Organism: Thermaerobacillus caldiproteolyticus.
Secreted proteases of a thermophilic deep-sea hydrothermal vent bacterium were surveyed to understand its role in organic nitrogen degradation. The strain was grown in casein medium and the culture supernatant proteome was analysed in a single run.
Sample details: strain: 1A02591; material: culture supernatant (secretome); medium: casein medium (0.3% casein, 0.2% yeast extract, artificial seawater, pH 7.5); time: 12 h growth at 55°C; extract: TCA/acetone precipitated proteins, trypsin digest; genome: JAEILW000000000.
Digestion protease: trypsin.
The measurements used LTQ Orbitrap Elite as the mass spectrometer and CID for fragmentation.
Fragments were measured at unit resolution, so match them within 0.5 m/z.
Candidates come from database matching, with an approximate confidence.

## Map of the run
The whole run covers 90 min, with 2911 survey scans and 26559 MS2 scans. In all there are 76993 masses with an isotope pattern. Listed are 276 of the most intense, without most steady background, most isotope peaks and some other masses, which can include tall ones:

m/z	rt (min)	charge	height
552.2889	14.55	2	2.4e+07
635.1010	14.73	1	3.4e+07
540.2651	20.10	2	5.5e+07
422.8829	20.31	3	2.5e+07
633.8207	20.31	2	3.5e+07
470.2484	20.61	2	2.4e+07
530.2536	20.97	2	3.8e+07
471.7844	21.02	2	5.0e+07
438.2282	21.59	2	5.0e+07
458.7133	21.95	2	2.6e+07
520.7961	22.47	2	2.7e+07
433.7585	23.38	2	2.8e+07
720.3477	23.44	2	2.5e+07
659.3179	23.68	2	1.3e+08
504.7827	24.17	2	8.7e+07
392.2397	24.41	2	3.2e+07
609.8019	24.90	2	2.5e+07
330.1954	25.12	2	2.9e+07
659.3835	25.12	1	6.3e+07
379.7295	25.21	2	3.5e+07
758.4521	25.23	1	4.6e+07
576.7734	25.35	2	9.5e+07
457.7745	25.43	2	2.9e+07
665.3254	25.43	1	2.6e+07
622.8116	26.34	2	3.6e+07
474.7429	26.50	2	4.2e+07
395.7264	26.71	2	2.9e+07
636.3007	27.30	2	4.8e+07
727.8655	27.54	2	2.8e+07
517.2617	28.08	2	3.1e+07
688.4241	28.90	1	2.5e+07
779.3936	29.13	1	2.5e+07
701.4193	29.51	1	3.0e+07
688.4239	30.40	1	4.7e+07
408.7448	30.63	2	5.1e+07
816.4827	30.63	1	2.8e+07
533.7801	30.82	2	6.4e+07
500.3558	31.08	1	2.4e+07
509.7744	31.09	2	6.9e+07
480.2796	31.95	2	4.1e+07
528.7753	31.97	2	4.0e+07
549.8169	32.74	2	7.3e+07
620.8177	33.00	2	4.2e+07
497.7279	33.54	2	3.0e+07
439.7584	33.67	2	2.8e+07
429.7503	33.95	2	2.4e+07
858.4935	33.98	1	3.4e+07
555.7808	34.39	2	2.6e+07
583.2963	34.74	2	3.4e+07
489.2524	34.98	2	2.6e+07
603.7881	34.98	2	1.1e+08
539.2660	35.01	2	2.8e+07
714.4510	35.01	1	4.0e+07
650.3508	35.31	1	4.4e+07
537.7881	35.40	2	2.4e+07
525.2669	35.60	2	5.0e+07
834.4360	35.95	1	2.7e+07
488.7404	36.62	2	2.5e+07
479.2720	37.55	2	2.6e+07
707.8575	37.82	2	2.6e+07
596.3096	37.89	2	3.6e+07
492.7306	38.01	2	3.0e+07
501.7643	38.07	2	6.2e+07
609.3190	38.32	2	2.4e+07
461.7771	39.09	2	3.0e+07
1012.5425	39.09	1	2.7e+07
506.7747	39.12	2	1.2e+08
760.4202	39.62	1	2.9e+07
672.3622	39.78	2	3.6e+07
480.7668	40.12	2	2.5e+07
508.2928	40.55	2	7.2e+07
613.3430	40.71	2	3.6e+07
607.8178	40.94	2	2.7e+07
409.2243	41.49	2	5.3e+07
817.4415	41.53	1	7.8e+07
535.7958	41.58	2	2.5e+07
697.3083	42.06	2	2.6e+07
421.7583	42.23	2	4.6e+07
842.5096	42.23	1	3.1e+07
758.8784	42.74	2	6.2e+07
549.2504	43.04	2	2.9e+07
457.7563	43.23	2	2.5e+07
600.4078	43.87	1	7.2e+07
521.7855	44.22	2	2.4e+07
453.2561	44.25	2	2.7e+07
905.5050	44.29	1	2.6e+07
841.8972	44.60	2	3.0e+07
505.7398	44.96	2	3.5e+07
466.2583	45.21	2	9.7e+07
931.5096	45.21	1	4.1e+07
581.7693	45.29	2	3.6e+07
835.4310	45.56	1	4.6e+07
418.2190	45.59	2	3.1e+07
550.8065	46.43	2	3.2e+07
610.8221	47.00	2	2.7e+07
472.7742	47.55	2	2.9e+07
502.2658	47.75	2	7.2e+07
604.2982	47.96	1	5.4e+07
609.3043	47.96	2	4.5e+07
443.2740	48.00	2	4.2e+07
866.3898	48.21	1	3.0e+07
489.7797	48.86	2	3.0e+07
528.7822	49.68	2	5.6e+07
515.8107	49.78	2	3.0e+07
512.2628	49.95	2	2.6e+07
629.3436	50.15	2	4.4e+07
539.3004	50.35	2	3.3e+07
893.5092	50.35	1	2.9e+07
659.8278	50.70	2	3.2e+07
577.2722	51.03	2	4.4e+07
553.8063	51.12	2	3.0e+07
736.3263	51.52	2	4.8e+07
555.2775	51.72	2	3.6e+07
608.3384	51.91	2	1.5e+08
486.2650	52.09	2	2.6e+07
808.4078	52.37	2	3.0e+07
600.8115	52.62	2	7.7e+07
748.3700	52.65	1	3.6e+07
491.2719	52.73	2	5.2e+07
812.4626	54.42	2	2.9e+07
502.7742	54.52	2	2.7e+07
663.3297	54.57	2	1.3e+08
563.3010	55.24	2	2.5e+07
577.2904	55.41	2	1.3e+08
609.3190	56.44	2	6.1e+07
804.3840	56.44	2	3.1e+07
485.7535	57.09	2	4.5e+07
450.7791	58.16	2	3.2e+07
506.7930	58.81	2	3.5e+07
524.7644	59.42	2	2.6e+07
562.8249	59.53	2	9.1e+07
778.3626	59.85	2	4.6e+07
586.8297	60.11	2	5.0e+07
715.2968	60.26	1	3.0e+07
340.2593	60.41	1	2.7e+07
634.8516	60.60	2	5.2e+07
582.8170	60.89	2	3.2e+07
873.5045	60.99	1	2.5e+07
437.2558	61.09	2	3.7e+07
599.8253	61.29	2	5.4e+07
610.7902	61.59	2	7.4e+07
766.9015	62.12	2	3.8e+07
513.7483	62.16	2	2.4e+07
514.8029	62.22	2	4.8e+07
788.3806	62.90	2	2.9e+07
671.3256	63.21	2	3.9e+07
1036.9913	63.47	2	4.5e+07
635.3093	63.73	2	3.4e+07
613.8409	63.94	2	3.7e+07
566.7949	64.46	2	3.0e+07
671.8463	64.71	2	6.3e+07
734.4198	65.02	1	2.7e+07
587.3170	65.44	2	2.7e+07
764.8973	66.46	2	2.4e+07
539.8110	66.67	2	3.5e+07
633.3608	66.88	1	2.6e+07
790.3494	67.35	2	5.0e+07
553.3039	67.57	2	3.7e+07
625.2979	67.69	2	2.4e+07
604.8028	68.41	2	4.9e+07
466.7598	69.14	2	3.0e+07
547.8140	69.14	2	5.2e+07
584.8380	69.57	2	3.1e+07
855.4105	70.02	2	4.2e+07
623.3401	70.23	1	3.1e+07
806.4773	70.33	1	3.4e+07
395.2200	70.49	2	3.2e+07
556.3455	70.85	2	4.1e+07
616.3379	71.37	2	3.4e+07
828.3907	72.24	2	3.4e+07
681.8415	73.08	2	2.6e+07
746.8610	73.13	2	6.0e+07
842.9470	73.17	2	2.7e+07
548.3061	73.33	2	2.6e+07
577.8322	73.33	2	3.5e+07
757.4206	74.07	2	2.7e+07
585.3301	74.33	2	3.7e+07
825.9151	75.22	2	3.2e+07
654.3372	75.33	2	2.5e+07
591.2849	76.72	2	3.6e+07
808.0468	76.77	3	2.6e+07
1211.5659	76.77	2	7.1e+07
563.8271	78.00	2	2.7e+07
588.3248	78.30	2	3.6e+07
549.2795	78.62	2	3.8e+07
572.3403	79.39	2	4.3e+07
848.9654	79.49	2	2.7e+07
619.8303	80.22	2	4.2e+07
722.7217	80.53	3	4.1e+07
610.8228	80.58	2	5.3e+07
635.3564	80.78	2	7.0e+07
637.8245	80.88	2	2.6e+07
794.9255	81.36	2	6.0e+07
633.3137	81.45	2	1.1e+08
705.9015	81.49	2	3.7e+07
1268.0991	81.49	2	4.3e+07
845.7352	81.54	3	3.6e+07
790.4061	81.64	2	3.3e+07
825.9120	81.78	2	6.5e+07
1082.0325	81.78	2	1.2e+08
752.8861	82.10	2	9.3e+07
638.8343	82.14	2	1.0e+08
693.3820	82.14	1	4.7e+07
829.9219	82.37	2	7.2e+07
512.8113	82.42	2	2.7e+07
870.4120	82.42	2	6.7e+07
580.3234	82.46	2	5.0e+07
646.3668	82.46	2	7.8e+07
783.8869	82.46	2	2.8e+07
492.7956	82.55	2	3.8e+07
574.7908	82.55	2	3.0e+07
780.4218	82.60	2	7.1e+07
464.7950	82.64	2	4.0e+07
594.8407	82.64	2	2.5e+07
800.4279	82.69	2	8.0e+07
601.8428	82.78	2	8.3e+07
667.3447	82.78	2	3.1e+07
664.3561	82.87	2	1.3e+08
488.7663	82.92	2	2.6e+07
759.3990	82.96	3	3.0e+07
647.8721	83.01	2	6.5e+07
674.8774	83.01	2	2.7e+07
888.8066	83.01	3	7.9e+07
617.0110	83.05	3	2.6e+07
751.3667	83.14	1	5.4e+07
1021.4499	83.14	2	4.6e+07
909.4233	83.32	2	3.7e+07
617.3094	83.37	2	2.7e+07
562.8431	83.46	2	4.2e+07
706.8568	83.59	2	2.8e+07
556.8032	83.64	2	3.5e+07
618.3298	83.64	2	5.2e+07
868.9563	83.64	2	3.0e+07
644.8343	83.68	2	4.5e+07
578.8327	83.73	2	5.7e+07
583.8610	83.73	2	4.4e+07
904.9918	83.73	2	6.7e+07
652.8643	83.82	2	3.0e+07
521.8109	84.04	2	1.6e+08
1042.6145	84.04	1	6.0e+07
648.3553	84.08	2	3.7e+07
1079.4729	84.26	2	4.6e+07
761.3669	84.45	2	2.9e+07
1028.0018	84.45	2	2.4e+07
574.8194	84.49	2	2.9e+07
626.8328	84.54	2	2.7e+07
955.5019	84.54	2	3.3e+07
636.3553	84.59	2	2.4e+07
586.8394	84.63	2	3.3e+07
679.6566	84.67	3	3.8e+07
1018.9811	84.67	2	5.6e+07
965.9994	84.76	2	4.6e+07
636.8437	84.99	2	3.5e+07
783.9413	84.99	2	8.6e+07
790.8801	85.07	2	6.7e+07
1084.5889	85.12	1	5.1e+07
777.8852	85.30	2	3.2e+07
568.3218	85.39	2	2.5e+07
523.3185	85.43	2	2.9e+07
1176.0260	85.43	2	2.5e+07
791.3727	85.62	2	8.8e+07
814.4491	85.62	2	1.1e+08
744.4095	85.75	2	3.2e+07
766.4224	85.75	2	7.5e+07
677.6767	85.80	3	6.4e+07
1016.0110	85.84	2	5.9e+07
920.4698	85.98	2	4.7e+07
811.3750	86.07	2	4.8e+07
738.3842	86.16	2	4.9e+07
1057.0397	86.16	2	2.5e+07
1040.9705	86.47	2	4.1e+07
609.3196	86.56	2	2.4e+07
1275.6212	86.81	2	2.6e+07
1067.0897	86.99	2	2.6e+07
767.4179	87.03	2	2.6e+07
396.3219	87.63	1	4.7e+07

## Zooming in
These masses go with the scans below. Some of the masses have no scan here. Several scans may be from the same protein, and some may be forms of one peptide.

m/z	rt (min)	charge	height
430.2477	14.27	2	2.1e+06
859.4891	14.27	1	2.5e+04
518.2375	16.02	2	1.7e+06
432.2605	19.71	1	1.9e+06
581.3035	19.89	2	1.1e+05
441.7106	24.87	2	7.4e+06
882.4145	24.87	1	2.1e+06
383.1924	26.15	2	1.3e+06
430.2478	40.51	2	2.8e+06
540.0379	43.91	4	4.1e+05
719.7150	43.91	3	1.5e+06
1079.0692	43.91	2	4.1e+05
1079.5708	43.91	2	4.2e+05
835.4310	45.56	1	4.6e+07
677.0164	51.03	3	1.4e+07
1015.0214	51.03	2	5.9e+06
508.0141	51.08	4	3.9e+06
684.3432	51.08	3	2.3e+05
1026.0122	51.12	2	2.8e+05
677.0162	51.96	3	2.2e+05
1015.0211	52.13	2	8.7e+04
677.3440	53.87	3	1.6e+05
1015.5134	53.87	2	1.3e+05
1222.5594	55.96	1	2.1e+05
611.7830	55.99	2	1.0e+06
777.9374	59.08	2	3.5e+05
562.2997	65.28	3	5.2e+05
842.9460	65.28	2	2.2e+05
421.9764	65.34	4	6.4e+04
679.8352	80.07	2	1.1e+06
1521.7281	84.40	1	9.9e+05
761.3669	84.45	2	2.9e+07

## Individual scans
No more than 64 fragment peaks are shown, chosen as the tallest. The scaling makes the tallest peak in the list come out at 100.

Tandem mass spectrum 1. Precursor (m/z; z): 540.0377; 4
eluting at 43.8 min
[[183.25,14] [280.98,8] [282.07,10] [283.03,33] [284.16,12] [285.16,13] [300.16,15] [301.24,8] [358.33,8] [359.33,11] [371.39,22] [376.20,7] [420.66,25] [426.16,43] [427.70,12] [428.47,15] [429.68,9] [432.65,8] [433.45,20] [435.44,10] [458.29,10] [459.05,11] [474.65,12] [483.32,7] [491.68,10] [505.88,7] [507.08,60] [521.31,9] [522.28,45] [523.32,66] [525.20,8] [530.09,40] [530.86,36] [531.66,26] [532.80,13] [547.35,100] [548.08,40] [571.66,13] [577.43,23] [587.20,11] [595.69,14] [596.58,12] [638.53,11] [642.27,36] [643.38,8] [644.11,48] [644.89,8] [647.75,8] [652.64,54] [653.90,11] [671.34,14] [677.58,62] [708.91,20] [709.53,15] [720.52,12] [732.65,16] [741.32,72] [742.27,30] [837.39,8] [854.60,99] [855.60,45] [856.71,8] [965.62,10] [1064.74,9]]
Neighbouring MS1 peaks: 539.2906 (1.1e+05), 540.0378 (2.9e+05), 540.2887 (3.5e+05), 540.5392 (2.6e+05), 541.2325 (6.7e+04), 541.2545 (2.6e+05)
Annotation: 642.27: y5, 741.32: y6, 371.39: y6 2+, 854.60: y7, 427.70: y7 2+, 1064.74: y9, 647.75: y11 2+, 732.65: y13 2+, 577.43: y15 3+, 376.20: b7 2+, 432.65: b8 2+, 483.32: b9 2+, 547.35: b10 2+, 595.69: b11 2+, 652.64: b12 2+, 435.44: b12 3+, 708.91: b13 2+, 837.39: y7-NH3, 282.07: b3-NH3, 965.62: y17 2+ or b9, 742.27: y6 M+1, 855.60: y7 M+1
Best hit: KVAEEHGITQPILVDNEHK
Confidence in the match: 99%

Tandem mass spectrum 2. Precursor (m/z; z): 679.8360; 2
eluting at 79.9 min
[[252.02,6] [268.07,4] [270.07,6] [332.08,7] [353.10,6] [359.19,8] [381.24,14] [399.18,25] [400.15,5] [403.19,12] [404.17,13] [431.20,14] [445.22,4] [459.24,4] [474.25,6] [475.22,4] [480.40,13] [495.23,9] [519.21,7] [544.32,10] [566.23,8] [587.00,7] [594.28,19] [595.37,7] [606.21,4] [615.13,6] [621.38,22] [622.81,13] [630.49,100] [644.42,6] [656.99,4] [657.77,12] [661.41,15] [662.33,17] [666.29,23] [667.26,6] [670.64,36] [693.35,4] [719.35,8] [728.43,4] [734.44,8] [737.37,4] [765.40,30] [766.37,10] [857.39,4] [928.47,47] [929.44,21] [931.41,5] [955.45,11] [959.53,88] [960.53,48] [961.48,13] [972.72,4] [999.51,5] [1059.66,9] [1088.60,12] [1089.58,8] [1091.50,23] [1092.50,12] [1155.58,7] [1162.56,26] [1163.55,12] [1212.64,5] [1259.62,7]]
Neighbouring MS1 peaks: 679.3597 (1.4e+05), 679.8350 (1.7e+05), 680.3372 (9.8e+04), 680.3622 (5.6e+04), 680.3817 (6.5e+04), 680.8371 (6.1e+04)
Annotation: 404.17: y4, 519.21: y5, 666.29: y6, 765.40: y7, 928.47: y8, 1091.50: y9, 1162.56: y10, 1259.62: y11, 630.49: y11 2+, 268.07: b3, 431.20: b4, 594.28: b5, 693.35: b6, 955.45: b8, 1155.58: b10, 1212.64: b11, 621.38: y11-H2O 2+, 403.19: a4, 566.23: a5, 670.64: prec-H2O 2+, 595.37: b5 M+1, 667.26: y6 M+1, 766.37: y7 M+1, 929.44: y8 M+1, 1092.50: y9 M+1, 1163.55: y10 M+1
Best hit: VPAYYVFDAEGK
Confidence in the match: 99%

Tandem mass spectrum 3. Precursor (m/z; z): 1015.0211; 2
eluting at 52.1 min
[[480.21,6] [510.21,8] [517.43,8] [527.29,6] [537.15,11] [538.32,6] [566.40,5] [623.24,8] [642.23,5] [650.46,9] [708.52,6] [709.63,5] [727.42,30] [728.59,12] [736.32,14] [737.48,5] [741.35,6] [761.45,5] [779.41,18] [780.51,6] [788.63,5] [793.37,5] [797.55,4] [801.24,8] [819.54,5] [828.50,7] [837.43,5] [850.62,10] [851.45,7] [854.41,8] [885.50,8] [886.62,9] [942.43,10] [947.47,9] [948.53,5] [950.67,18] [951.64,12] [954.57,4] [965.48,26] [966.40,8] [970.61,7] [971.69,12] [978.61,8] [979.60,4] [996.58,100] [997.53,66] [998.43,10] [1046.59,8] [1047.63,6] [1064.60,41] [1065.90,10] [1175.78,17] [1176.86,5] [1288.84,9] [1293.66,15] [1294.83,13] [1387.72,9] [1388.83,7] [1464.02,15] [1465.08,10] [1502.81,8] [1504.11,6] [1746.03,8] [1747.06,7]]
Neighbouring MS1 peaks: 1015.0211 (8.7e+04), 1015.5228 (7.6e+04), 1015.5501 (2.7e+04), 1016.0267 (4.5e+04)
Compared with scan 1, the neutral mass is about 128.09 Da lighter. The peaks in common include that scan's y5, y6, y7 and y9.
Annotation: 527.29: y4, 642.23: y5, 741.35: y6, 854.41: y7, 1064.60: y9, 1293.66: y11, 1464.02: y13, 801.24: y14 2+, 566.40: b5, 623.24: b6, 736.32: b7, 965.48: b9, 1175.78: b11, 1288.84: b12, 1387.72: b13, 1502.81: b14, 1746.03: b16, 510.21: y4-NH3, 1046.59: y9-H2O, 819.54: b8-H2O, 947.47: b9-H2O, 708.52: a7, 737.48: b7 M+1, 966.40: b9 M+1, 1176.86: b11 M+1, 1294.83: y11 M+1, 1465.08: y13 M+1, 1747.06: b16 M+1
Best hit: VAEEHGITQPILVDNEHK
Confidence in the match: 99%

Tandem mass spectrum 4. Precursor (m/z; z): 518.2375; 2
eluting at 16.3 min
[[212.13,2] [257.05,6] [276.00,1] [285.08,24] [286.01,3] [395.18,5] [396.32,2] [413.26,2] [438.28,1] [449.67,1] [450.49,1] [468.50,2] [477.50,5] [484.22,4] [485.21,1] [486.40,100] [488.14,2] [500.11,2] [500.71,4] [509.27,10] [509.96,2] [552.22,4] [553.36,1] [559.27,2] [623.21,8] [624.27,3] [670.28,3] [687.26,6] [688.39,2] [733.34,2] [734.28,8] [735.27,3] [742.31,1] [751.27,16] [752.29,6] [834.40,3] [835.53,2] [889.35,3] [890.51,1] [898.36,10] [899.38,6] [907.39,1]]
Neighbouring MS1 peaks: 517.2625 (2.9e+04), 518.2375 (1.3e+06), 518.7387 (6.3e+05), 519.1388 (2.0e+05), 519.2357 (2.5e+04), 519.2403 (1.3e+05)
Annotation: 552.22: y6, 623.21: y7, 751.27: y8, 898.36: y9, 285.08: b2, 413.26: b3, 484.22: b4, 742.31: b8, 889.35: b9, 733.34: y8-H2O, 734.28: y8-NH3, 395.18: b3-H2O, 257.05: a2, 509.27: prec-H2O 2+, 485.21: b4 M+1, 553.36: y6 M+1, 624.27: y7 M+1, 735.27: y8-NH3 M+1, 752.29: y8 M+1, 890.51: b9 M+1, 899.38: y9 M+1
Best hit: HFQAGGSGM(ox)K
Confidence in the match: 99%

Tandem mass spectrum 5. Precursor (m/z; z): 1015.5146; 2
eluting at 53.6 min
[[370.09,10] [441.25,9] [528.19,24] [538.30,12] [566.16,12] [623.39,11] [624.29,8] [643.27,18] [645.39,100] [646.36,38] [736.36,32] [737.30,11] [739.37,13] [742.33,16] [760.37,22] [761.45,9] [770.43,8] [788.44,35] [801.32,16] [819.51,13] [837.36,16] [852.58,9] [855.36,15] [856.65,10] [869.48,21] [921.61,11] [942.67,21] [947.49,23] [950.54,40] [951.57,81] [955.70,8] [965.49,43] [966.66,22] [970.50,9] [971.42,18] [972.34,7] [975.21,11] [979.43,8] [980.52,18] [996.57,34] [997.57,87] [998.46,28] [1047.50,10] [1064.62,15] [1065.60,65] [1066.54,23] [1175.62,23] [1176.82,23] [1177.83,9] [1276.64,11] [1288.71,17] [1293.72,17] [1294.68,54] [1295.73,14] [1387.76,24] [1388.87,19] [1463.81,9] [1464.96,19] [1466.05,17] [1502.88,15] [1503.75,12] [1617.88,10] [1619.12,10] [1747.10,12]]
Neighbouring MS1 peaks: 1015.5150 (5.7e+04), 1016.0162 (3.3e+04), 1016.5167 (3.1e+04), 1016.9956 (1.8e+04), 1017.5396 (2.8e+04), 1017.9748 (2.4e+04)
Relative to scan 3, the neutral mass is about 0.99 Da heavier. Shared peaks include scan 3's b5, b6, b7, b9, b11, b12, b13 and b14.
Annotation: 528.19: y4, 643.27: y5, 742.33: y6, 855.36: y7, 1065.60: y9, 1294.68: y11, 566.16: b5, 623.39: b6, 736.36: b7, 837.36: b8, 965.49: b9, 1175.62: b11, 1288.71: b12, 1387.76: b13, 1502.88: b14, 1617.88: b15, 942.67: b17 2+, 950.54: y8-H2O, 1276.64: y11-H2O, 921.61: y16-H2O 2+, 819.51: b8-H2O, 947.49: b9-H2O, 538.30: a5, 737.30: b7 M+1, 966.66: b9 M+1, 1066.54: y9 M+1, 1295.73: y11 M+1, 1388.87: b13 M+1, 1503.75: b14 M+1
Best hit: VAEEHGITQPILVDN(deam)EHK
Confidence in the match: 98%

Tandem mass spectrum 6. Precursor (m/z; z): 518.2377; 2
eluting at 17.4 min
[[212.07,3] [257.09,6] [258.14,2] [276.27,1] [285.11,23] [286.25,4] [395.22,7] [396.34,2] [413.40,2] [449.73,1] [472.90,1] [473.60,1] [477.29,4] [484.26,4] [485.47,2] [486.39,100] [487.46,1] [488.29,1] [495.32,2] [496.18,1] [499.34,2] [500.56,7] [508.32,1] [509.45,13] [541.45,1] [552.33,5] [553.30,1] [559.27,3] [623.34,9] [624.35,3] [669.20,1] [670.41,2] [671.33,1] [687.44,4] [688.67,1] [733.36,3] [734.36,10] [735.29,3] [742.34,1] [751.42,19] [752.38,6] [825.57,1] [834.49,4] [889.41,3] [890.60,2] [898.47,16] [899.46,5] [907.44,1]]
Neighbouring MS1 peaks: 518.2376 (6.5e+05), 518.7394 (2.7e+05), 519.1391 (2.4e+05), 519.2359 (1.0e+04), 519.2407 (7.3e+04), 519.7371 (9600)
The same precursor as scan 4. The peaks in common include that scan's b2, b4, b8, b9, y6, y7, y8 and y9.
Annotation: 552.33: y6, 623.34: y7, 751.42: y8, 898.47: y9, 285.11: b2, 484.26: b4, 742.34: b8, 889.41: b9, 477.29: y5-H2O, 733.36: y8-H2O, 734.36: y8-NH3, 395.22: b3-H2O, 509.45: prec-H2O 2+, 553.30: y6 M+1, 624.35: y7 M+1, 735.29: y8-NH3 M+1, 752.38: y8 M+1, 899.46: y9 M+1
Best hit: HFQAGGSGM(ox)K
Confidence in the match: 99%

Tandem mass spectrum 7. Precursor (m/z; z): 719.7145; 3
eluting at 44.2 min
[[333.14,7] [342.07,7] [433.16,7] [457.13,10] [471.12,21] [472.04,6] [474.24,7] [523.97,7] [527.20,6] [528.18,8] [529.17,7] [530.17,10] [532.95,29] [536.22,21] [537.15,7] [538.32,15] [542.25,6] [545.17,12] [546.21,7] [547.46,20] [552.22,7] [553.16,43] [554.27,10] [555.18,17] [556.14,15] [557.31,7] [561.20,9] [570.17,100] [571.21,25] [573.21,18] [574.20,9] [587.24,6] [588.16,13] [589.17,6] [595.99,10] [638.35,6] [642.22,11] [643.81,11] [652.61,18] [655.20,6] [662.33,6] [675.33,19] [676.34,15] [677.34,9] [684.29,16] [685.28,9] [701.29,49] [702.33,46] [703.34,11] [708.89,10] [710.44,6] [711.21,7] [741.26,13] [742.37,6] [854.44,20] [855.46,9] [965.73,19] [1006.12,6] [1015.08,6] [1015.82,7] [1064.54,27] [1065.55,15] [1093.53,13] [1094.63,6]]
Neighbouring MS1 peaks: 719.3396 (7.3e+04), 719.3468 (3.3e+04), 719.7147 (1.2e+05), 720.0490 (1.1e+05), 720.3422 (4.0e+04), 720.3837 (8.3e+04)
Same neutral mass as scan 1, at another charge and at about the same time. Recurring here: that scan's b10 2+, b11 2+, b12 2+, b13 2+, y5, y6, y7 and y9.
Annotation: 527.20: y4, 642.22: y5, 741.26: y6, 854.44: y7, 1064.54: y9, 532.95: y9 2+, 965.73: y17 2+, 1015.08: y18 2+, 557.31: b5, 1093.53: b10, 547.46: b10 2+, 595.99: b11 2+, 652.61: b12 2+, 708.89: b13 2+, 474.24: b9-H2O 2+, 742.37: y6 M+1, 855.46: y7 M+1, 1065.55: y9 M+1, 1094.63: b10 M+1
Best hit: KVAEEHGITQPILVDNEHK
Confidence in the match: 99%

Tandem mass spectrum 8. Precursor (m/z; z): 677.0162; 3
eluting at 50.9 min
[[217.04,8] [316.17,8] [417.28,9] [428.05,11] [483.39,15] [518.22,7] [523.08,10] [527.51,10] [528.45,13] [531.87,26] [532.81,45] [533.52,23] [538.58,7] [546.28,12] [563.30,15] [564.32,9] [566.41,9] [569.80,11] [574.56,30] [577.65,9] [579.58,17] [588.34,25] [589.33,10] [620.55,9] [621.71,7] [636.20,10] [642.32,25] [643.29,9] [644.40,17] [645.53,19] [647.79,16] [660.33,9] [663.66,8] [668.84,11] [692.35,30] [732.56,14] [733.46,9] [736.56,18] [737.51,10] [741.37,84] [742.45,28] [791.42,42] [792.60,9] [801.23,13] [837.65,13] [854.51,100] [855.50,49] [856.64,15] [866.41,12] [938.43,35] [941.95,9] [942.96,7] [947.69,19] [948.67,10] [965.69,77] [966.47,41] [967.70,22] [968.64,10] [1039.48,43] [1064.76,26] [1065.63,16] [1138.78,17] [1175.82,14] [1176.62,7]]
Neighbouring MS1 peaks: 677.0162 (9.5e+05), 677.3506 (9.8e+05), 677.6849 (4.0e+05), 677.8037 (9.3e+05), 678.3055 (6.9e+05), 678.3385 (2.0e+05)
The same neutral mass as scan 3, at another charge. Recurring here: that scan's b7, b11, y4, y5, y6, y7, y9 and y14 2+.
Annotation: 527.51: y4, 642.32: y5, 741.37: y6, 854.51: y7, 428.05: y7 2+, 1064.76: y9, 532.81: y9 2+, 647.79: y11 2+, 732.56: y13 2+, 801.23: y14 2+, 577.65: y15 3+, 566.41: b5, 736.56: b7, 837.65: b8, 483.39: b9 2+, 531.87: b10 2+, 1175.82: b11, 523.08: b10-H2O 2+, 579.58: b11-H2O 2+, 636.20: b12-H2O 2+, 538.58: a5, 965.69: y17 2+ or b9, 643.29: y5 M+1, 737.51: b7 M+1, 742.45: y6 M+1, 855.50: y7 M+1, 1065.63: y9 M+1, 1176.62: b11 M+1
Best hit: VAEEHGITQPILVDNEHK
Confidence in the match: 99%

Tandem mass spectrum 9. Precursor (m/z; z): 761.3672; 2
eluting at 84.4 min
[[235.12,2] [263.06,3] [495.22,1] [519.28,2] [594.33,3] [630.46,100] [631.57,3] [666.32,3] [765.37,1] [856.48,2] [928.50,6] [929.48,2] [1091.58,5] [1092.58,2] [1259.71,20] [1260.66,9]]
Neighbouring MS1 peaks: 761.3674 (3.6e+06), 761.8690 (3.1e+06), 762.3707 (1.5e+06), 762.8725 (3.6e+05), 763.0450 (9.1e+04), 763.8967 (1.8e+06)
Relative to scan 2, the neutral mass is about 163.06 Da heavier. Shared peaks include scan 2's y5, y6, y7, y8, y9, y11 and y11 2+. Moved by the same mass: scan 2's b4 to 594.33 (b5 here), b6 to 856.48 (b7 here).
Annotation: 519.28: y5, 666.32: y6, 765.37: y7, 928.50: y8, 1091.58: y9, 1259.71: y11, 630.46: y11 2+, 263.06: b2, 594.33: b5, 856.48: b7, 235.12: a2, 929.48: y8 M+1, 1092.58: y9 M+1, 1260.66: y11 M+1
Best hit: YVPAYYVFDAEGK
Confidence in the match: 99%

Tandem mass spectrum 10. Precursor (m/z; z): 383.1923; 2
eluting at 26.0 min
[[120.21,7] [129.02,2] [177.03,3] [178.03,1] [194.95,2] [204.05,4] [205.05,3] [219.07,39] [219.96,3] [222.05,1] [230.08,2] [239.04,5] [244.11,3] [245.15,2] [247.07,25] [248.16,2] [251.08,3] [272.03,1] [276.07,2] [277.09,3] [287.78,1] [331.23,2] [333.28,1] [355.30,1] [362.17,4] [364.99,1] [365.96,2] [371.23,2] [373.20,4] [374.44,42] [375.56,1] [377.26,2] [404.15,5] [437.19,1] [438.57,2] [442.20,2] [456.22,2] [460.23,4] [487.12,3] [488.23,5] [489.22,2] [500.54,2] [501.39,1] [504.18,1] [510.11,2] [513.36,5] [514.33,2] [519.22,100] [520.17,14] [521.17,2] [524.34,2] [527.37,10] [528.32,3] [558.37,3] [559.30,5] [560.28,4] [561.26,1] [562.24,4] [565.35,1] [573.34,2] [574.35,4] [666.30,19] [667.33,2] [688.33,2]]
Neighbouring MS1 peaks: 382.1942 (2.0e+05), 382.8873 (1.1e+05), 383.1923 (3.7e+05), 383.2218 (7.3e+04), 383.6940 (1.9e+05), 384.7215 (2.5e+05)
Compared with scan 2, this peptide measures about 593.29 Da lighter. Recurring here: that scan's y4, y5 and y6. Moved by the same mass: scan 2's b8 to 362.17 (b3 here), b10 to 562.24 (b5 here).
Annotation: 204.05: y2, 404.15: y4, 519.22: y5, 666.30: y6, 247.07: b2, 362.17: b3, 562.24: b5, 219.07: a2, 374.44: prec-H2O 2+, 120.21: Imm-F, 520.17: y5 M+1, 667.33: y6 M+1
Best hit: VFDAEGK
Confidence in the match: 98%

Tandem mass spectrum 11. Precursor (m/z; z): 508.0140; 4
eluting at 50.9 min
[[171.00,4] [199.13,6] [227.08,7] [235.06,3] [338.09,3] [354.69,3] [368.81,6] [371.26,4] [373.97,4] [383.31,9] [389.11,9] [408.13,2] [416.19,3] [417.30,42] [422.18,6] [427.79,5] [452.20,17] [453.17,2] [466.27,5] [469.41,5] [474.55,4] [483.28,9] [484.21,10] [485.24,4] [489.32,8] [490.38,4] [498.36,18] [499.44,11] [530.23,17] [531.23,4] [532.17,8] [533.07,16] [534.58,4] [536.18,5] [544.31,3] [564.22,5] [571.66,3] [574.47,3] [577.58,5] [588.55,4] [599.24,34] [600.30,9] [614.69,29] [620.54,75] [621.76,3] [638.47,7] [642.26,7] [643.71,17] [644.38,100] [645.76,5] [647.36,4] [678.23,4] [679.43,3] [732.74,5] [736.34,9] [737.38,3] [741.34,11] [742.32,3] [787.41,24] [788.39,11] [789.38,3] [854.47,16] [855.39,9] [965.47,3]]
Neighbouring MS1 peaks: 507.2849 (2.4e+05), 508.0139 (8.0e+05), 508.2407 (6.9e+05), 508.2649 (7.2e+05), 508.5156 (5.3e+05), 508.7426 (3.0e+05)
Same neutral mass as scan 8, at another charge and at about the same time. Shared peaks include that scan's b7, b9 2+, y5, y6, y7, y9 2+ and y11 2+.
Annotation: 642.26: y5, 741.34: y6, 854.47: y7, 484.21: y8 2+, 533.07: y9 2+, 647.36: y11 2+, 620.54: y16 3+, 644.38: y17 3+, 171.00: b2, 736.34: b7, 483.28: b9 2+, 737.38: b7 M+1, 742.32: y6 M+1, 855.39: y7 M+1
Best hit: VAEEHGITQPILVDNEHK
Confidence in the match: 99%

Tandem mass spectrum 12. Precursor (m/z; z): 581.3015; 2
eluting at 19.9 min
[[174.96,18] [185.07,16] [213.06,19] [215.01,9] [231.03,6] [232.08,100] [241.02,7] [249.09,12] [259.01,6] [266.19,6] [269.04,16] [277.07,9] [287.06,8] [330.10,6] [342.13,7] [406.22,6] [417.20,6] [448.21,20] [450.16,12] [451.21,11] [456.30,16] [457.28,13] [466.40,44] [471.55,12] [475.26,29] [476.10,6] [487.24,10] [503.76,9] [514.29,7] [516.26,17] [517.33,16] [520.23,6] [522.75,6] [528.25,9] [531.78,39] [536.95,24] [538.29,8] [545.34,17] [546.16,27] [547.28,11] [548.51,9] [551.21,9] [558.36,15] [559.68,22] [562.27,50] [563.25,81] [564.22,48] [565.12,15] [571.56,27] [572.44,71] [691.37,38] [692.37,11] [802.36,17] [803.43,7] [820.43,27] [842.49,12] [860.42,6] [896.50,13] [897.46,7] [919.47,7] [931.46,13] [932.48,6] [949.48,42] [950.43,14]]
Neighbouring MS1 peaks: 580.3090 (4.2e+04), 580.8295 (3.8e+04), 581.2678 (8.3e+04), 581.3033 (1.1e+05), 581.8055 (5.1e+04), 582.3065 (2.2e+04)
Annotation: 448.21: y4, 691.37: y6, 820.43: y7, 949.48: y8, 475.26: y8 2+, 531.78: y9 2+, 213.06: b2, 342.13: b3, 842.49: b7, 536.95: b9 2+, 558.36: y5-H2O, 802.36: y7-H2O, 931.46: y8-H2O, 466.40: y8-H2O 2+, 522.75: y9-H2O 2+, 185.07: a2, 572.44: prec-H2O 2+, 692.37: y6 M+1, 950.43: y8 M+1
Best hit: VLEEN(deam)KKTEA
Confidence in the match: 98%

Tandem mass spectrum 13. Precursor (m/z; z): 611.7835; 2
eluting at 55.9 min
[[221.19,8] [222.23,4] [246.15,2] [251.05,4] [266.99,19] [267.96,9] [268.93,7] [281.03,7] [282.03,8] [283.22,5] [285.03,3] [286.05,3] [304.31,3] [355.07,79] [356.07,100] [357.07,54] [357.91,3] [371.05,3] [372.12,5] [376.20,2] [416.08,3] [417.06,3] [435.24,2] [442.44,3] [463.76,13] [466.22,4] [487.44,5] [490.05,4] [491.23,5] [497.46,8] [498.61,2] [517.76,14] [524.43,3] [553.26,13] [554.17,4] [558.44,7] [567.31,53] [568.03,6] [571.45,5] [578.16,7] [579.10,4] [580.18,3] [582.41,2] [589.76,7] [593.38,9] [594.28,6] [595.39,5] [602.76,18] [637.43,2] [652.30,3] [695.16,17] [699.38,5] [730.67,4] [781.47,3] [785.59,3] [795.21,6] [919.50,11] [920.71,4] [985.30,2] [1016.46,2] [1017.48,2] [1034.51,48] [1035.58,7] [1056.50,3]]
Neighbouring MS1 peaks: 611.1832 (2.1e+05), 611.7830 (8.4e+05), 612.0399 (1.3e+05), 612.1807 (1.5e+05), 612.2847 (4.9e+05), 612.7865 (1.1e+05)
Annotation: 304.31: y3, 652.30: y6, 781.47: y7, 571.45: b5, 699.38: b6, 919.50: b8, 1034.51: b9, 553.26: b5-H2O, 1016.46: b9-H2O, 602.76: prec-H2O 2+, 1035.58: b9 M+1
Best hit: QAIEEQGYDVA
Confidence in the match: 90%

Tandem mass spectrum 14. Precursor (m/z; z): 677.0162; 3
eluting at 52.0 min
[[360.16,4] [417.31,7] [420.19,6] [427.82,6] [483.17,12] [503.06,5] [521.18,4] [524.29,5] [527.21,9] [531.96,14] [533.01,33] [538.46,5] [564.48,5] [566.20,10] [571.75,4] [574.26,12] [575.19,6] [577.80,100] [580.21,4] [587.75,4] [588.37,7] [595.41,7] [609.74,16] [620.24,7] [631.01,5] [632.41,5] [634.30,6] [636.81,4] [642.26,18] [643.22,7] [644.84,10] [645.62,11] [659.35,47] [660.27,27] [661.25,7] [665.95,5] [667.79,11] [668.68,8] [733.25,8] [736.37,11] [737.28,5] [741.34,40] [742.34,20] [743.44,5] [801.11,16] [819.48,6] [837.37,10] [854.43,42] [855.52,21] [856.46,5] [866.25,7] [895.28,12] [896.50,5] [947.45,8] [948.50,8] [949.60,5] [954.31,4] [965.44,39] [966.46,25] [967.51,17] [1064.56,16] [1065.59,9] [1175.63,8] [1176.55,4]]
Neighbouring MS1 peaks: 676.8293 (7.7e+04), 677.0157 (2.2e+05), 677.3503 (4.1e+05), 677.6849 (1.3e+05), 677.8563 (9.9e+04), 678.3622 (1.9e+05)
Same precursor as scan 8. Recurring here: that scan's y4, y5, y6, y7, y7 2+, y9, y9 2+ and y14 2+.
Annotation: 527.21: y4, 642.26: y5, 741.34: y6, 854.43: y7, 427.82: y7 2+, 967.51: y8, 1064.56: y9, 533.01: y9 2+, 801.11: y14 2+, 566.20: b5, 736.37: b7, 837.37: b8, 483.17: b9 2+, 531.96: b10 2+, 1175.63: b11, 644.84: b12 2+, 819.48: b8-H2O, 947.45: b9-H2O, 965.44: b9 or y17 2+, 643.22: y5 M+1, 737.28: b7 M+1, 742.34: y6 M+1, 855.52: y7 M+1, 1065.59: y9 M+1, 1176.55: b11 M+1
Best hit: VAEEHGITQPILVDNEHK
Confidence in the match: 99%

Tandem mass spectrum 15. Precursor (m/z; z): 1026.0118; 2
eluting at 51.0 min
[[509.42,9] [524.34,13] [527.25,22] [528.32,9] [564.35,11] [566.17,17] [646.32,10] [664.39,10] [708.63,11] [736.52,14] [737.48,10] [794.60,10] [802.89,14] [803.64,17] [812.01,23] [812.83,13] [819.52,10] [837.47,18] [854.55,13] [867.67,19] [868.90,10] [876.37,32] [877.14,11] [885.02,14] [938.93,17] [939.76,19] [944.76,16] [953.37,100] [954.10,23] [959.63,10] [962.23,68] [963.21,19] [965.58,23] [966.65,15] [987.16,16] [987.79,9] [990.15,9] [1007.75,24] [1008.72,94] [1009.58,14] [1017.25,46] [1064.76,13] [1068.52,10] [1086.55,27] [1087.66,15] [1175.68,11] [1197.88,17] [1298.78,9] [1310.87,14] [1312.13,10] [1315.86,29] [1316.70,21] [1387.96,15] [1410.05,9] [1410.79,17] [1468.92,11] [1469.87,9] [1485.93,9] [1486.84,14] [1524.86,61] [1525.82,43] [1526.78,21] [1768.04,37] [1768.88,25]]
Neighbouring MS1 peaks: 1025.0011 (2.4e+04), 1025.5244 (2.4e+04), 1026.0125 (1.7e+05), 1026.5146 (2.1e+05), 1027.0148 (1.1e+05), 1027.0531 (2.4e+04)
Compared with scan 3, this peptide measures about 21.98 Da heavier. Recurring here: that scan's b5, b7, b9, b11, b13 and y4. Shifted by that mass: scan 3's b14 to 1524.86, b16 to 1768.04, y5 to 664.39, y7 to 876.37, y9 to 1086.55.
Annotation: 527.25: y4, 664.39: y5, 876.37: y7, 1086.55: y9, 1315.86: y11, 1485.93: y13, 812.01: y14 2+, 566.17: b5, 736.52: b7, 837.47: b8, 965.58: b9, 1175.68: b11, 1387.96: b13, 1524.86: b14, 1768.04: b16, 953.37: b17 2+, 646.32: y5-H2O, 1068.52: y9-H2O, 1298.78: y11-NH3, 1410.79: y12-H2O, 819.52: b8-H2O, 1017.25: prec-H2O 2+, 528.32: y4 M+1, 966.65: b9 M+1, 1087.66: y9 M+1, 1316.70: y11 M+1, 1525.82: b14 M+1, 1768.88: b16 M+1
Best hit: VAEEHGITQPILVDNEHK with a sodium ion in place of a proton (+21.982 Da); the site is not settled
Confidence in the match: 90%

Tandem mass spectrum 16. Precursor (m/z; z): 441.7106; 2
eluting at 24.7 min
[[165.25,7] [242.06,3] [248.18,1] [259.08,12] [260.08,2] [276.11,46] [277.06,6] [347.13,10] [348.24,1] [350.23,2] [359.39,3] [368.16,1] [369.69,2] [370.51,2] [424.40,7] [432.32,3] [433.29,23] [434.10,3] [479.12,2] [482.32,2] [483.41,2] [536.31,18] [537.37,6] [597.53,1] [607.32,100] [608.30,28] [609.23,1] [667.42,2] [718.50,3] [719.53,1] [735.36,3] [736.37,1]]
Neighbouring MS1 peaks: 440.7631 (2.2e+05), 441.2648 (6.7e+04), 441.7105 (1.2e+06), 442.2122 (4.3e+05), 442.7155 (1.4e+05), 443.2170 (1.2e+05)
Annotation: 479.12: y5, 536.31: y6, 607.32: y7, 735.36: y8, 276.11: b2, 347.13: b3, 259.08: b2-NH3, 248.18: a2, 537.37: y6 M+1, 608.30: y7 M+1
Best hit: FQAGGSGMK
Confidence in the match: 99%

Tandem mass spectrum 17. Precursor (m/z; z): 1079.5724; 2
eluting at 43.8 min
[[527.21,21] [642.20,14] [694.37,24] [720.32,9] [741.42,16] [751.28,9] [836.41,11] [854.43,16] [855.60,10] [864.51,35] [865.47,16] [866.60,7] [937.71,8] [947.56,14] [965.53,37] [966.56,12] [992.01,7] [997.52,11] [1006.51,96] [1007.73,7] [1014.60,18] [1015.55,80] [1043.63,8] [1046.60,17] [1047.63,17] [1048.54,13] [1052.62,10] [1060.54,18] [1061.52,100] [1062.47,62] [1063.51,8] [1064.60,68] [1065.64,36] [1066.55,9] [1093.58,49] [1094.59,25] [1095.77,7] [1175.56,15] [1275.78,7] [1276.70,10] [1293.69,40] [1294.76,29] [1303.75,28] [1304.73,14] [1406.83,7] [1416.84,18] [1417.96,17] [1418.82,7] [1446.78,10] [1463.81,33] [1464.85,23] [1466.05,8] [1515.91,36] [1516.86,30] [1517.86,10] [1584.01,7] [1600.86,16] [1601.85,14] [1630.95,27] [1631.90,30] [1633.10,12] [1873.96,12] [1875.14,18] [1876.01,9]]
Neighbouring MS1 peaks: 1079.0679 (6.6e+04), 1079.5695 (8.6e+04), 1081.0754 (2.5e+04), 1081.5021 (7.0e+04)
Annotation: 527.21: y4, 642.20: y5, 741.42: y6, 854.43: y7, 1064.60: y9, 1293.69: y11, 1406.83: y12, 1463.81: y13, 1600.86: y14, 694.37: b6, 751.28: b7, 864.51: b8, 965.53: b9, 1093.58: b10, 1303.75: b12, 1416.84: b13, 1515.91: b14, 1630.95: b15, 1873.96: b17, 937.71: b17 2+, 1046.60: y9-H2O, 1175.56: y10-NH3, 1276.70: y11-NH3, 1446.78: y13-NH3, 1584.01: y14-NH3, 947.56: b9-H2O, 836.41: y7-H2O or a8, 1006.51: b18 2+ or y18-H2O 2+, 855.60: y7 M+1, 865.47: b8 M+1, 966.56: b9 M+1, 1065.64: y9 M+1, 1094.59: b10 M+1, 1294.76: y11 M+1, 1304.73: b12 M+1, 1417.96: b13 M+1, 1464.85: y13 M+1, 1516.86: b14 M+1, 1601.85: y14 M+1, 1631.90: b15 M+1
Best hit: KVAEEHGITQPILVDNEHK as its M+1 isotope
Confidence in the match: 99%

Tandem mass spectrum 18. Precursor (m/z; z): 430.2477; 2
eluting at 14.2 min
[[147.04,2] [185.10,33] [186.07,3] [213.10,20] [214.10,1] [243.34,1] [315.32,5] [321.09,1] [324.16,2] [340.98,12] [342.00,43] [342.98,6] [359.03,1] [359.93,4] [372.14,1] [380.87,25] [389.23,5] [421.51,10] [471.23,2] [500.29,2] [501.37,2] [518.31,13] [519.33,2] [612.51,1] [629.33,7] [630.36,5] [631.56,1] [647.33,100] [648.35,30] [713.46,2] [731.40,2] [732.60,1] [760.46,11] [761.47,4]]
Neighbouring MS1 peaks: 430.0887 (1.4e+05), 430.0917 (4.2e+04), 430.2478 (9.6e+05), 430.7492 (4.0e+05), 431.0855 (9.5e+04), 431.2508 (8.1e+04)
Relative to scan 12, the neutral mass is about 302.11 Da lighter. Recurring here: that scan's b2 and b3. Moved by the same mass, divided by the ion's charge: scan 12's y6 to 389.23 (y3 here), y7 to 518.31 (y4 here), y8 to 647.33 (y5 here), y9 2+ to 380.87 (y6 2+ here).
Annotation: 389.23: y3, 518.31: y4, 647.33: y5, 760.46: y6, 380.87: y6 2+, 213.10: b2, 342.00: b3, 471.23: b4, 713.46: b6, 500.29: y4-H2O, 629.33: y5-H2O, 315.32: y5-H2O 2+, 185.10: a2, 421.51: prec-H2O 2+, 519.33: y4 M+1, 648.35: y5 M+1, 761.47: y6 M+1
Best hit: VLEENKK
Confidence in the match: 99%

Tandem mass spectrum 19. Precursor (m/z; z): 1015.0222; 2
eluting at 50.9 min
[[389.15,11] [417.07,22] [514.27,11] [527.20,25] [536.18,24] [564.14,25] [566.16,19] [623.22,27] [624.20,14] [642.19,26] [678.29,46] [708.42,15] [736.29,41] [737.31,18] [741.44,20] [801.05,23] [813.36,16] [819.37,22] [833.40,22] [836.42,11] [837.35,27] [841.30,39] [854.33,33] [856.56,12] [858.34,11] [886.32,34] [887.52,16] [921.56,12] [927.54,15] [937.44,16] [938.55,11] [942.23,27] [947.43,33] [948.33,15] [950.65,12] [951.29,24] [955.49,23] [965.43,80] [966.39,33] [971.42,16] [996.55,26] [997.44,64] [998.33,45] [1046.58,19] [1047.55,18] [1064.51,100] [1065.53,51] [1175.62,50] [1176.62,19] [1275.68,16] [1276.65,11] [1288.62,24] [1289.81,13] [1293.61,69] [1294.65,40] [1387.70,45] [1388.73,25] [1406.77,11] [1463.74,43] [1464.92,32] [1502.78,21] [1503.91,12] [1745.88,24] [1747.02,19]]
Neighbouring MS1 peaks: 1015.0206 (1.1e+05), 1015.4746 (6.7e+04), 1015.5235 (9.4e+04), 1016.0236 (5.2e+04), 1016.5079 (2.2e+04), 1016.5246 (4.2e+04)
Same precursor as scan 3. Recurring here: that scan's y4, y5, y6, y7, y9, y11, y13 and y14 2+.
Annotation: 527.20: y4, 642.19: y5, 741.44: y6, 854.33: y7, 1064.51: y9, 1293.61: y11, 1406.77: y12, 1463.74: y13, 801.05: y14 2+, 566.16: b5, 623.22: b6, 736.29: b7, 837.35: b8, 965.43: b9, 1175.62: b11, 1288.62: b12, 1387.70: b13, 1502.78: b14, 1745.88: b16, 836.42: y7-H2O, 1046.58: y9-H2O, 1275.68: y11-H2O, 856.56: y15-H2O 2+, 819.37: b8-H2O, 947.43: b9-H2O, 937.44: a9, 737.31: b7 M+1, 948.33: b9-H2O M+1, 966.39: b9 M+1, 1065.53: y9 M+1, 1176.62: b11 M+1, 1276.65: y11-H2O M+1, 1289.81: b12 M+1, 1294.65: y11 M+1, 1464.92: y13 M+1, 1503.91: b14 M+1, 1747.02: b16 M+1
Best hit: VAEEHGITQPILVDNEHK
Confidence in the match: 99%

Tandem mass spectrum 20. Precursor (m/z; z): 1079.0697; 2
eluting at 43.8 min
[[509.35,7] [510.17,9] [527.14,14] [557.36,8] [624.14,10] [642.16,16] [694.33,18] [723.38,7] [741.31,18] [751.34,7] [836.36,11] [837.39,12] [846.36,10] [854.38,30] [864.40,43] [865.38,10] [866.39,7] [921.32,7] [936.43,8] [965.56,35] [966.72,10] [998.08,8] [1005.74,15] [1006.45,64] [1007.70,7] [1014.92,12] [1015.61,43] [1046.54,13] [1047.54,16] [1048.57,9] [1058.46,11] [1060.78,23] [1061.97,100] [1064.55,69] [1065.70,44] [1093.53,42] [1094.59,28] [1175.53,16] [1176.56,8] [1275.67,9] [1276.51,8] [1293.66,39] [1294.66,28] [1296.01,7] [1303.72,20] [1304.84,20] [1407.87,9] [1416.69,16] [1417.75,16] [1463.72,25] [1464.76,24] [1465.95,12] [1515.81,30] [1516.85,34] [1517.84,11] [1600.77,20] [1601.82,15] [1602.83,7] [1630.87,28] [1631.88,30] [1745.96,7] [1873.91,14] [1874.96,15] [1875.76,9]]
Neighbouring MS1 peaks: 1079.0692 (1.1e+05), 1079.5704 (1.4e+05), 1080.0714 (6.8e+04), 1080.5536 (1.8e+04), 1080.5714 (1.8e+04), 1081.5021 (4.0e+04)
Same neutral mass as scan 1, in a different charge state and at about the same time. Recurring here: scan 1's y5, y6, y7 and y9.
Annotation: 527.14: y4, 642.16: y5, 741.31: y6, 854.38: y7, 1064.55: y9, 1293.66: y11, 1463.72: y13, 1600.77: y14, 1014.92: y18 2+, 557.36: b5, 694.33: b6, 751.34: b7, 864.40: b8, 1093.53: b10, 1303.72: b12, 1416.69: b13, 1515.81: b14, 1630.87: b15, 1873.91: b17, 509.35: y4-H2O, 510.17: y4-NH3, 837.39: y7-NH3, 1046.54: y9-H2O, 1047.54: y9-NH3, 1175.53: y10-NH3, 846.36: b8-H2O, 836.36: y7-H2O or a8, 965.56: b9 or y17 2+, 1006.45: b18 2+ or y18-H2O 2+, 1275.67: y11-H2O or a12, 865.38: b8 M+1, 1048.57: y9-NH3 M+1, 1065.70: y9 M+1, 1094.59: b10 M+1, 1176.56: y10-NH3 M+1, 1294.66: y11 M+1, 1304.84: b12 M+1, 1417.75: b13 M+1, 1464.76: y13 M+1, 1516.85: b14 M+1, 1601.82: y14 M+1, 1631.88: b15 M+1, 1874.96: b17 M+1
Best hit: KVAEEHGITQPILVDNEHK
Confidence in the match: 99%

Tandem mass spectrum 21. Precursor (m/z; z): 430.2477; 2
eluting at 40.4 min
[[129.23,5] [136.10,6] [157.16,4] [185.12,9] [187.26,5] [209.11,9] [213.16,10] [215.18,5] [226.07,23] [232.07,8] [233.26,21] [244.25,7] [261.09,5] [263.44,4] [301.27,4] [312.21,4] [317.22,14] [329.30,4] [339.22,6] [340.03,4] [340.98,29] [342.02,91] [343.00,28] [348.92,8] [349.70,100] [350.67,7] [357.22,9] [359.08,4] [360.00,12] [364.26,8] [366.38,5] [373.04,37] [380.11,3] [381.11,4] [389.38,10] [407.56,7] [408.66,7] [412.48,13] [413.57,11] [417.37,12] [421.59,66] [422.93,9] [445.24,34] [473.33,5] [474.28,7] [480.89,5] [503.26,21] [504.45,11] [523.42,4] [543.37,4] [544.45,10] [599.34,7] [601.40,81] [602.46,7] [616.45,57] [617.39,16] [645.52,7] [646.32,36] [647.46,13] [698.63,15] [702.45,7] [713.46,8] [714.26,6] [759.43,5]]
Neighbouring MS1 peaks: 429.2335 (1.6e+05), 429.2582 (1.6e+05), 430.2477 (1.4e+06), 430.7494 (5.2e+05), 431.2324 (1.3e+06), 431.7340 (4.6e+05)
The same precursor as scan 18, but 26 min later. Shared peaks include scan 18's b2, b3, b6 and y3.
Annotation: 389.38: y3, 213.16: b2, 342.02: b3, 713.46: b6, 357.22: b6 2+, 129.23: y1-H2O, 185.12: a2, 421.59: prec-H2O 2+
Best hit: VLEENKK
Confidence in the match: 80%

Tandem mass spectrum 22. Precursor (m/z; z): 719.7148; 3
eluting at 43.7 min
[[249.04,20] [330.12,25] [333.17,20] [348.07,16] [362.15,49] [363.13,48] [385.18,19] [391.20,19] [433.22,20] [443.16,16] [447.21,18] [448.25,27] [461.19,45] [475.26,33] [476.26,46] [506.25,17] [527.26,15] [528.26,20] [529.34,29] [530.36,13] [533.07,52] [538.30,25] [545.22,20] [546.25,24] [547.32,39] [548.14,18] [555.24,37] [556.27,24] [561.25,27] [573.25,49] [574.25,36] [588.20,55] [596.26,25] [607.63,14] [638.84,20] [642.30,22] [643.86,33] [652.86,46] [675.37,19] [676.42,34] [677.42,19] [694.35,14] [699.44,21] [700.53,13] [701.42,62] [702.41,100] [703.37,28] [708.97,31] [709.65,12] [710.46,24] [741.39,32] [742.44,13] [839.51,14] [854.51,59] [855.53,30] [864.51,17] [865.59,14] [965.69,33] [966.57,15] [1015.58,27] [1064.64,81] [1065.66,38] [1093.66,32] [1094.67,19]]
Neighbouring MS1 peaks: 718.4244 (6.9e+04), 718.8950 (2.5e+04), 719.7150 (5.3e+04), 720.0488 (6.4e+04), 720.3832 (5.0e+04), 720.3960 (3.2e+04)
The same neutral mass as scan 1, at another charge and at about the same time. Recurring here: that scan's b10 2+, b13 2+, y5, y6, y7 and y9.
Annotation: 527.26: y4, 642.30: y5, 741.39: y6, 854.51: y7, 1064.64: y9, 533.07: y9 2+, 965.69: y17 2+, 694.35: b6, 864.51: b8, 1093.66: b10, 547.32: b10 2+, 708.97: b13 2+, 676.42: b6-H2O, 529.34: a5, 742.44: y6 M+1, 855.53: y7 M+1, 1065.66: y9 M+1, 1094.67: b10 M+1
Best hit: KVAEEHGITQPILVDNEHK
Confidence in the match: 99%

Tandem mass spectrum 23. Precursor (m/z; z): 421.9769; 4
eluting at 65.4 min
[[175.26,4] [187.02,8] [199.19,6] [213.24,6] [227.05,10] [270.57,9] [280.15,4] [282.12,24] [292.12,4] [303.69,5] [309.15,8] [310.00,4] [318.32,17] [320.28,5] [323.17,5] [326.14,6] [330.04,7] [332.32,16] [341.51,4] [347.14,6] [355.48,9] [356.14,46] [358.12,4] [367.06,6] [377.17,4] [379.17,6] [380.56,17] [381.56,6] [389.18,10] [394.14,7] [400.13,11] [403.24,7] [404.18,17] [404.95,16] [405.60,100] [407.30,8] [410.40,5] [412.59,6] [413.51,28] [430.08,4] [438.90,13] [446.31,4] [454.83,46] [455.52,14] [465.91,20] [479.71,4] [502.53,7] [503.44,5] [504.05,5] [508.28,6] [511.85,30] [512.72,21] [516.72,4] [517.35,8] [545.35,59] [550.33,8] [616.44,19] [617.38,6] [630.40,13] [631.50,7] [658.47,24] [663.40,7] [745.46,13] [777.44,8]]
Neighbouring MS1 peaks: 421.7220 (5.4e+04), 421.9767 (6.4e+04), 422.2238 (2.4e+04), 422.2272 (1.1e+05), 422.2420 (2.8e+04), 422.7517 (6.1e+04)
Annotation: 175.26: y1, 356.14: y6 2+, 405.60: y7 2+, 454.83: y8 2+, 511.85: y9 2+, 292.12: b2, 550.33: b4, 663.40: b5, 332.32: b5 2+, 777.44: b6, 389.18: b6 2+, 438.90: b7 2+, 404.18: b3-NH3, 270.57: y7 3+ or y4 2+
Best hit: YKEELNVVAVHMPR
Confidence in the match: 99%

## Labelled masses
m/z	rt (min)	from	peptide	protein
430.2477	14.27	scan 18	VLEENKK	Thiol-disulfide isomerase/thioredoxin (A0A7V9Z501)
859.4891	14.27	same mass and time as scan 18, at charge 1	VLEENKK	Thiol-disulfide isomerase/thioredoxin (A0A7V9Z501)
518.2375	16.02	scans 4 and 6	HFQAGGSGM(ox)K	Thiol-disulfide isomerase/thioredoxin (A0A7V9Z501)
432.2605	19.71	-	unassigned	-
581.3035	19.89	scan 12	VLEEN(deam)KKTEA	Thiol-disulfide isomerase/thioredoxin (A0A7V9Z501)
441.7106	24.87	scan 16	FQAGGSGMK	Thiol-disulfide isomerase/thioredoxin (A0A7V9Z501)
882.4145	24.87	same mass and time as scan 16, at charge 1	FQAGGSGMK	Thiol-disulfide isomerase/thioredoxin (A0A7V9Z501)
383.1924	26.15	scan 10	VFDAEGK	Thiol-disulfide isomerase/thioredoxin (A0A7V9Z501)
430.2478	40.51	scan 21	VLEENKK (uncertain)	Thiol-disulfide isomerase/thioredoxin (A0A7V9Z501), if the peptide is right
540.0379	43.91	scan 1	KVAEEHGITQPILVDNEHK	Thiol-disulfide isomerase/thioredoxin (A0A7V9Z501)
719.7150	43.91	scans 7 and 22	KVAEEHGITQPILVDNEHK	Thiol-disulfide isomerase/thioredoxin (A0A7V9Z501)
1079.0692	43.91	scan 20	KVAEEHGITQPILVDNEHK	Thiol-disulfide isomerase/thioredoxin (A0A7V9Z501)
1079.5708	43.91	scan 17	KVAEEHGITQPILVDNEHK as its M+1 isotope	Thiol-disulfide isomerase/thioredoxin (A0A7V9Z501)
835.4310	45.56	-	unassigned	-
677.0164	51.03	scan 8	VAEEHGITQPILVDNEHK	Thiol-disulfide isomerase/thioredoxin (A0A7V9Z501)
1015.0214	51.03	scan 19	VAEEHGITQPILVDNEHK	Thiol-disulfide isomerase/thioredoxin (A0A7V9Z501)
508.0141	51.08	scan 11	VAEEHGITQPILVDNEHK	Thiol-disulfide isomerase/thioredoxin (A0A7V9Z501)
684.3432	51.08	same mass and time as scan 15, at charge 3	VAEEHGITQPILVDNEHK + a sodium ion in place of a proton (+21.982 Da) (site open)	Thiol-disulfide isomerase/thioredoxin (A0A7V9Z501)
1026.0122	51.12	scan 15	VAEEHGITQPILVDNEHK, carrying a sodium ion in place of a proton (+21.982 Da) at an undetermined site	Thiol-disulfide isomerase/thioredoxin (A0A7V9Z501)
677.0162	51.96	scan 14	VAEEHGITQPILVDNEHK	Thiol-disulfide isomerase/thioredoxin (A0A7V9Z501)
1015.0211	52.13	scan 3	VAEEHGITQPILVDNEHK	Thiol-disulfide isomerase/thioredoxin (A0A7V9Z501)
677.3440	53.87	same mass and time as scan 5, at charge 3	VAEEHGITQPILVDN(deam)EHK	Thiol-disulfide isomerase/thioredoxin (A0A7V9Z501)
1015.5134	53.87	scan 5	VAEEHGITQPILVDN(deam)EHK	Thiol-disulfide isomerase/thioredoxin (A0A7V9Z501)
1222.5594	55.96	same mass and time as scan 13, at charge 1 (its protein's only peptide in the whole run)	QAIEEQGYDVA	Copper chaperone CopZ (A0A7V9Z789) (rests on one peptide)
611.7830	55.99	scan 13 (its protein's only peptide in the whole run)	QAIEEQGYDVA	Copper chaperone CopZ (A0A7V9Z789) (rests on one peptide)
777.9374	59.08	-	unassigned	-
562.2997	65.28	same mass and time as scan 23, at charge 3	YKEELNVVAVHMPR	Thiol-disulfide isomerase/thioredoxin (A0A7V9Z501)
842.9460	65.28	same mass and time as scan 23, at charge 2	YKEELNVVAVHMPR	Thiol-disulfide isomerase/thioredoxin (A0A7V9Z501)
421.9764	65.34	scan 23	YKEELNVVAVHMPR	Thiol-disulfide isomerase/thioredoxin (A0A7V9Z501)
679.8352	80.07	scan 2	VPAYYVFDAEGK	Thiol-disulfide isomerase/thioredoxin (A0A7V9Z501)
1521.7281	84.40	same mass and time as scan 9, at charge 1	YVPAYYVFDAEGK	Thiol-disulfide isomerase/thioredoxin (A0A7V9Z501)
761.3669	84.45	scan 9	YVPAYYVFDAEGK	Thiol-disulfide isomerase/thioredoxin (A0A7V9Z501)

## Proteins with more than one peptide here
- Scans 1, 2, 3, 4, 5, 6, 7, 8, 9, 10, 11, 12, 14, 15, 16, 17, 18, 19, 20, 22 and 23: 10 peptides of Thiol-disulfide isomerase/thioredoxin (HNR31_000930, A0A7V9Z501, Thermaerobacillus caldiproteolyticus). These scans cover residues 59-72, 84-102, 111-123, 126-135 and 144-153 of its 153 residues. Scan 21 may belong here too.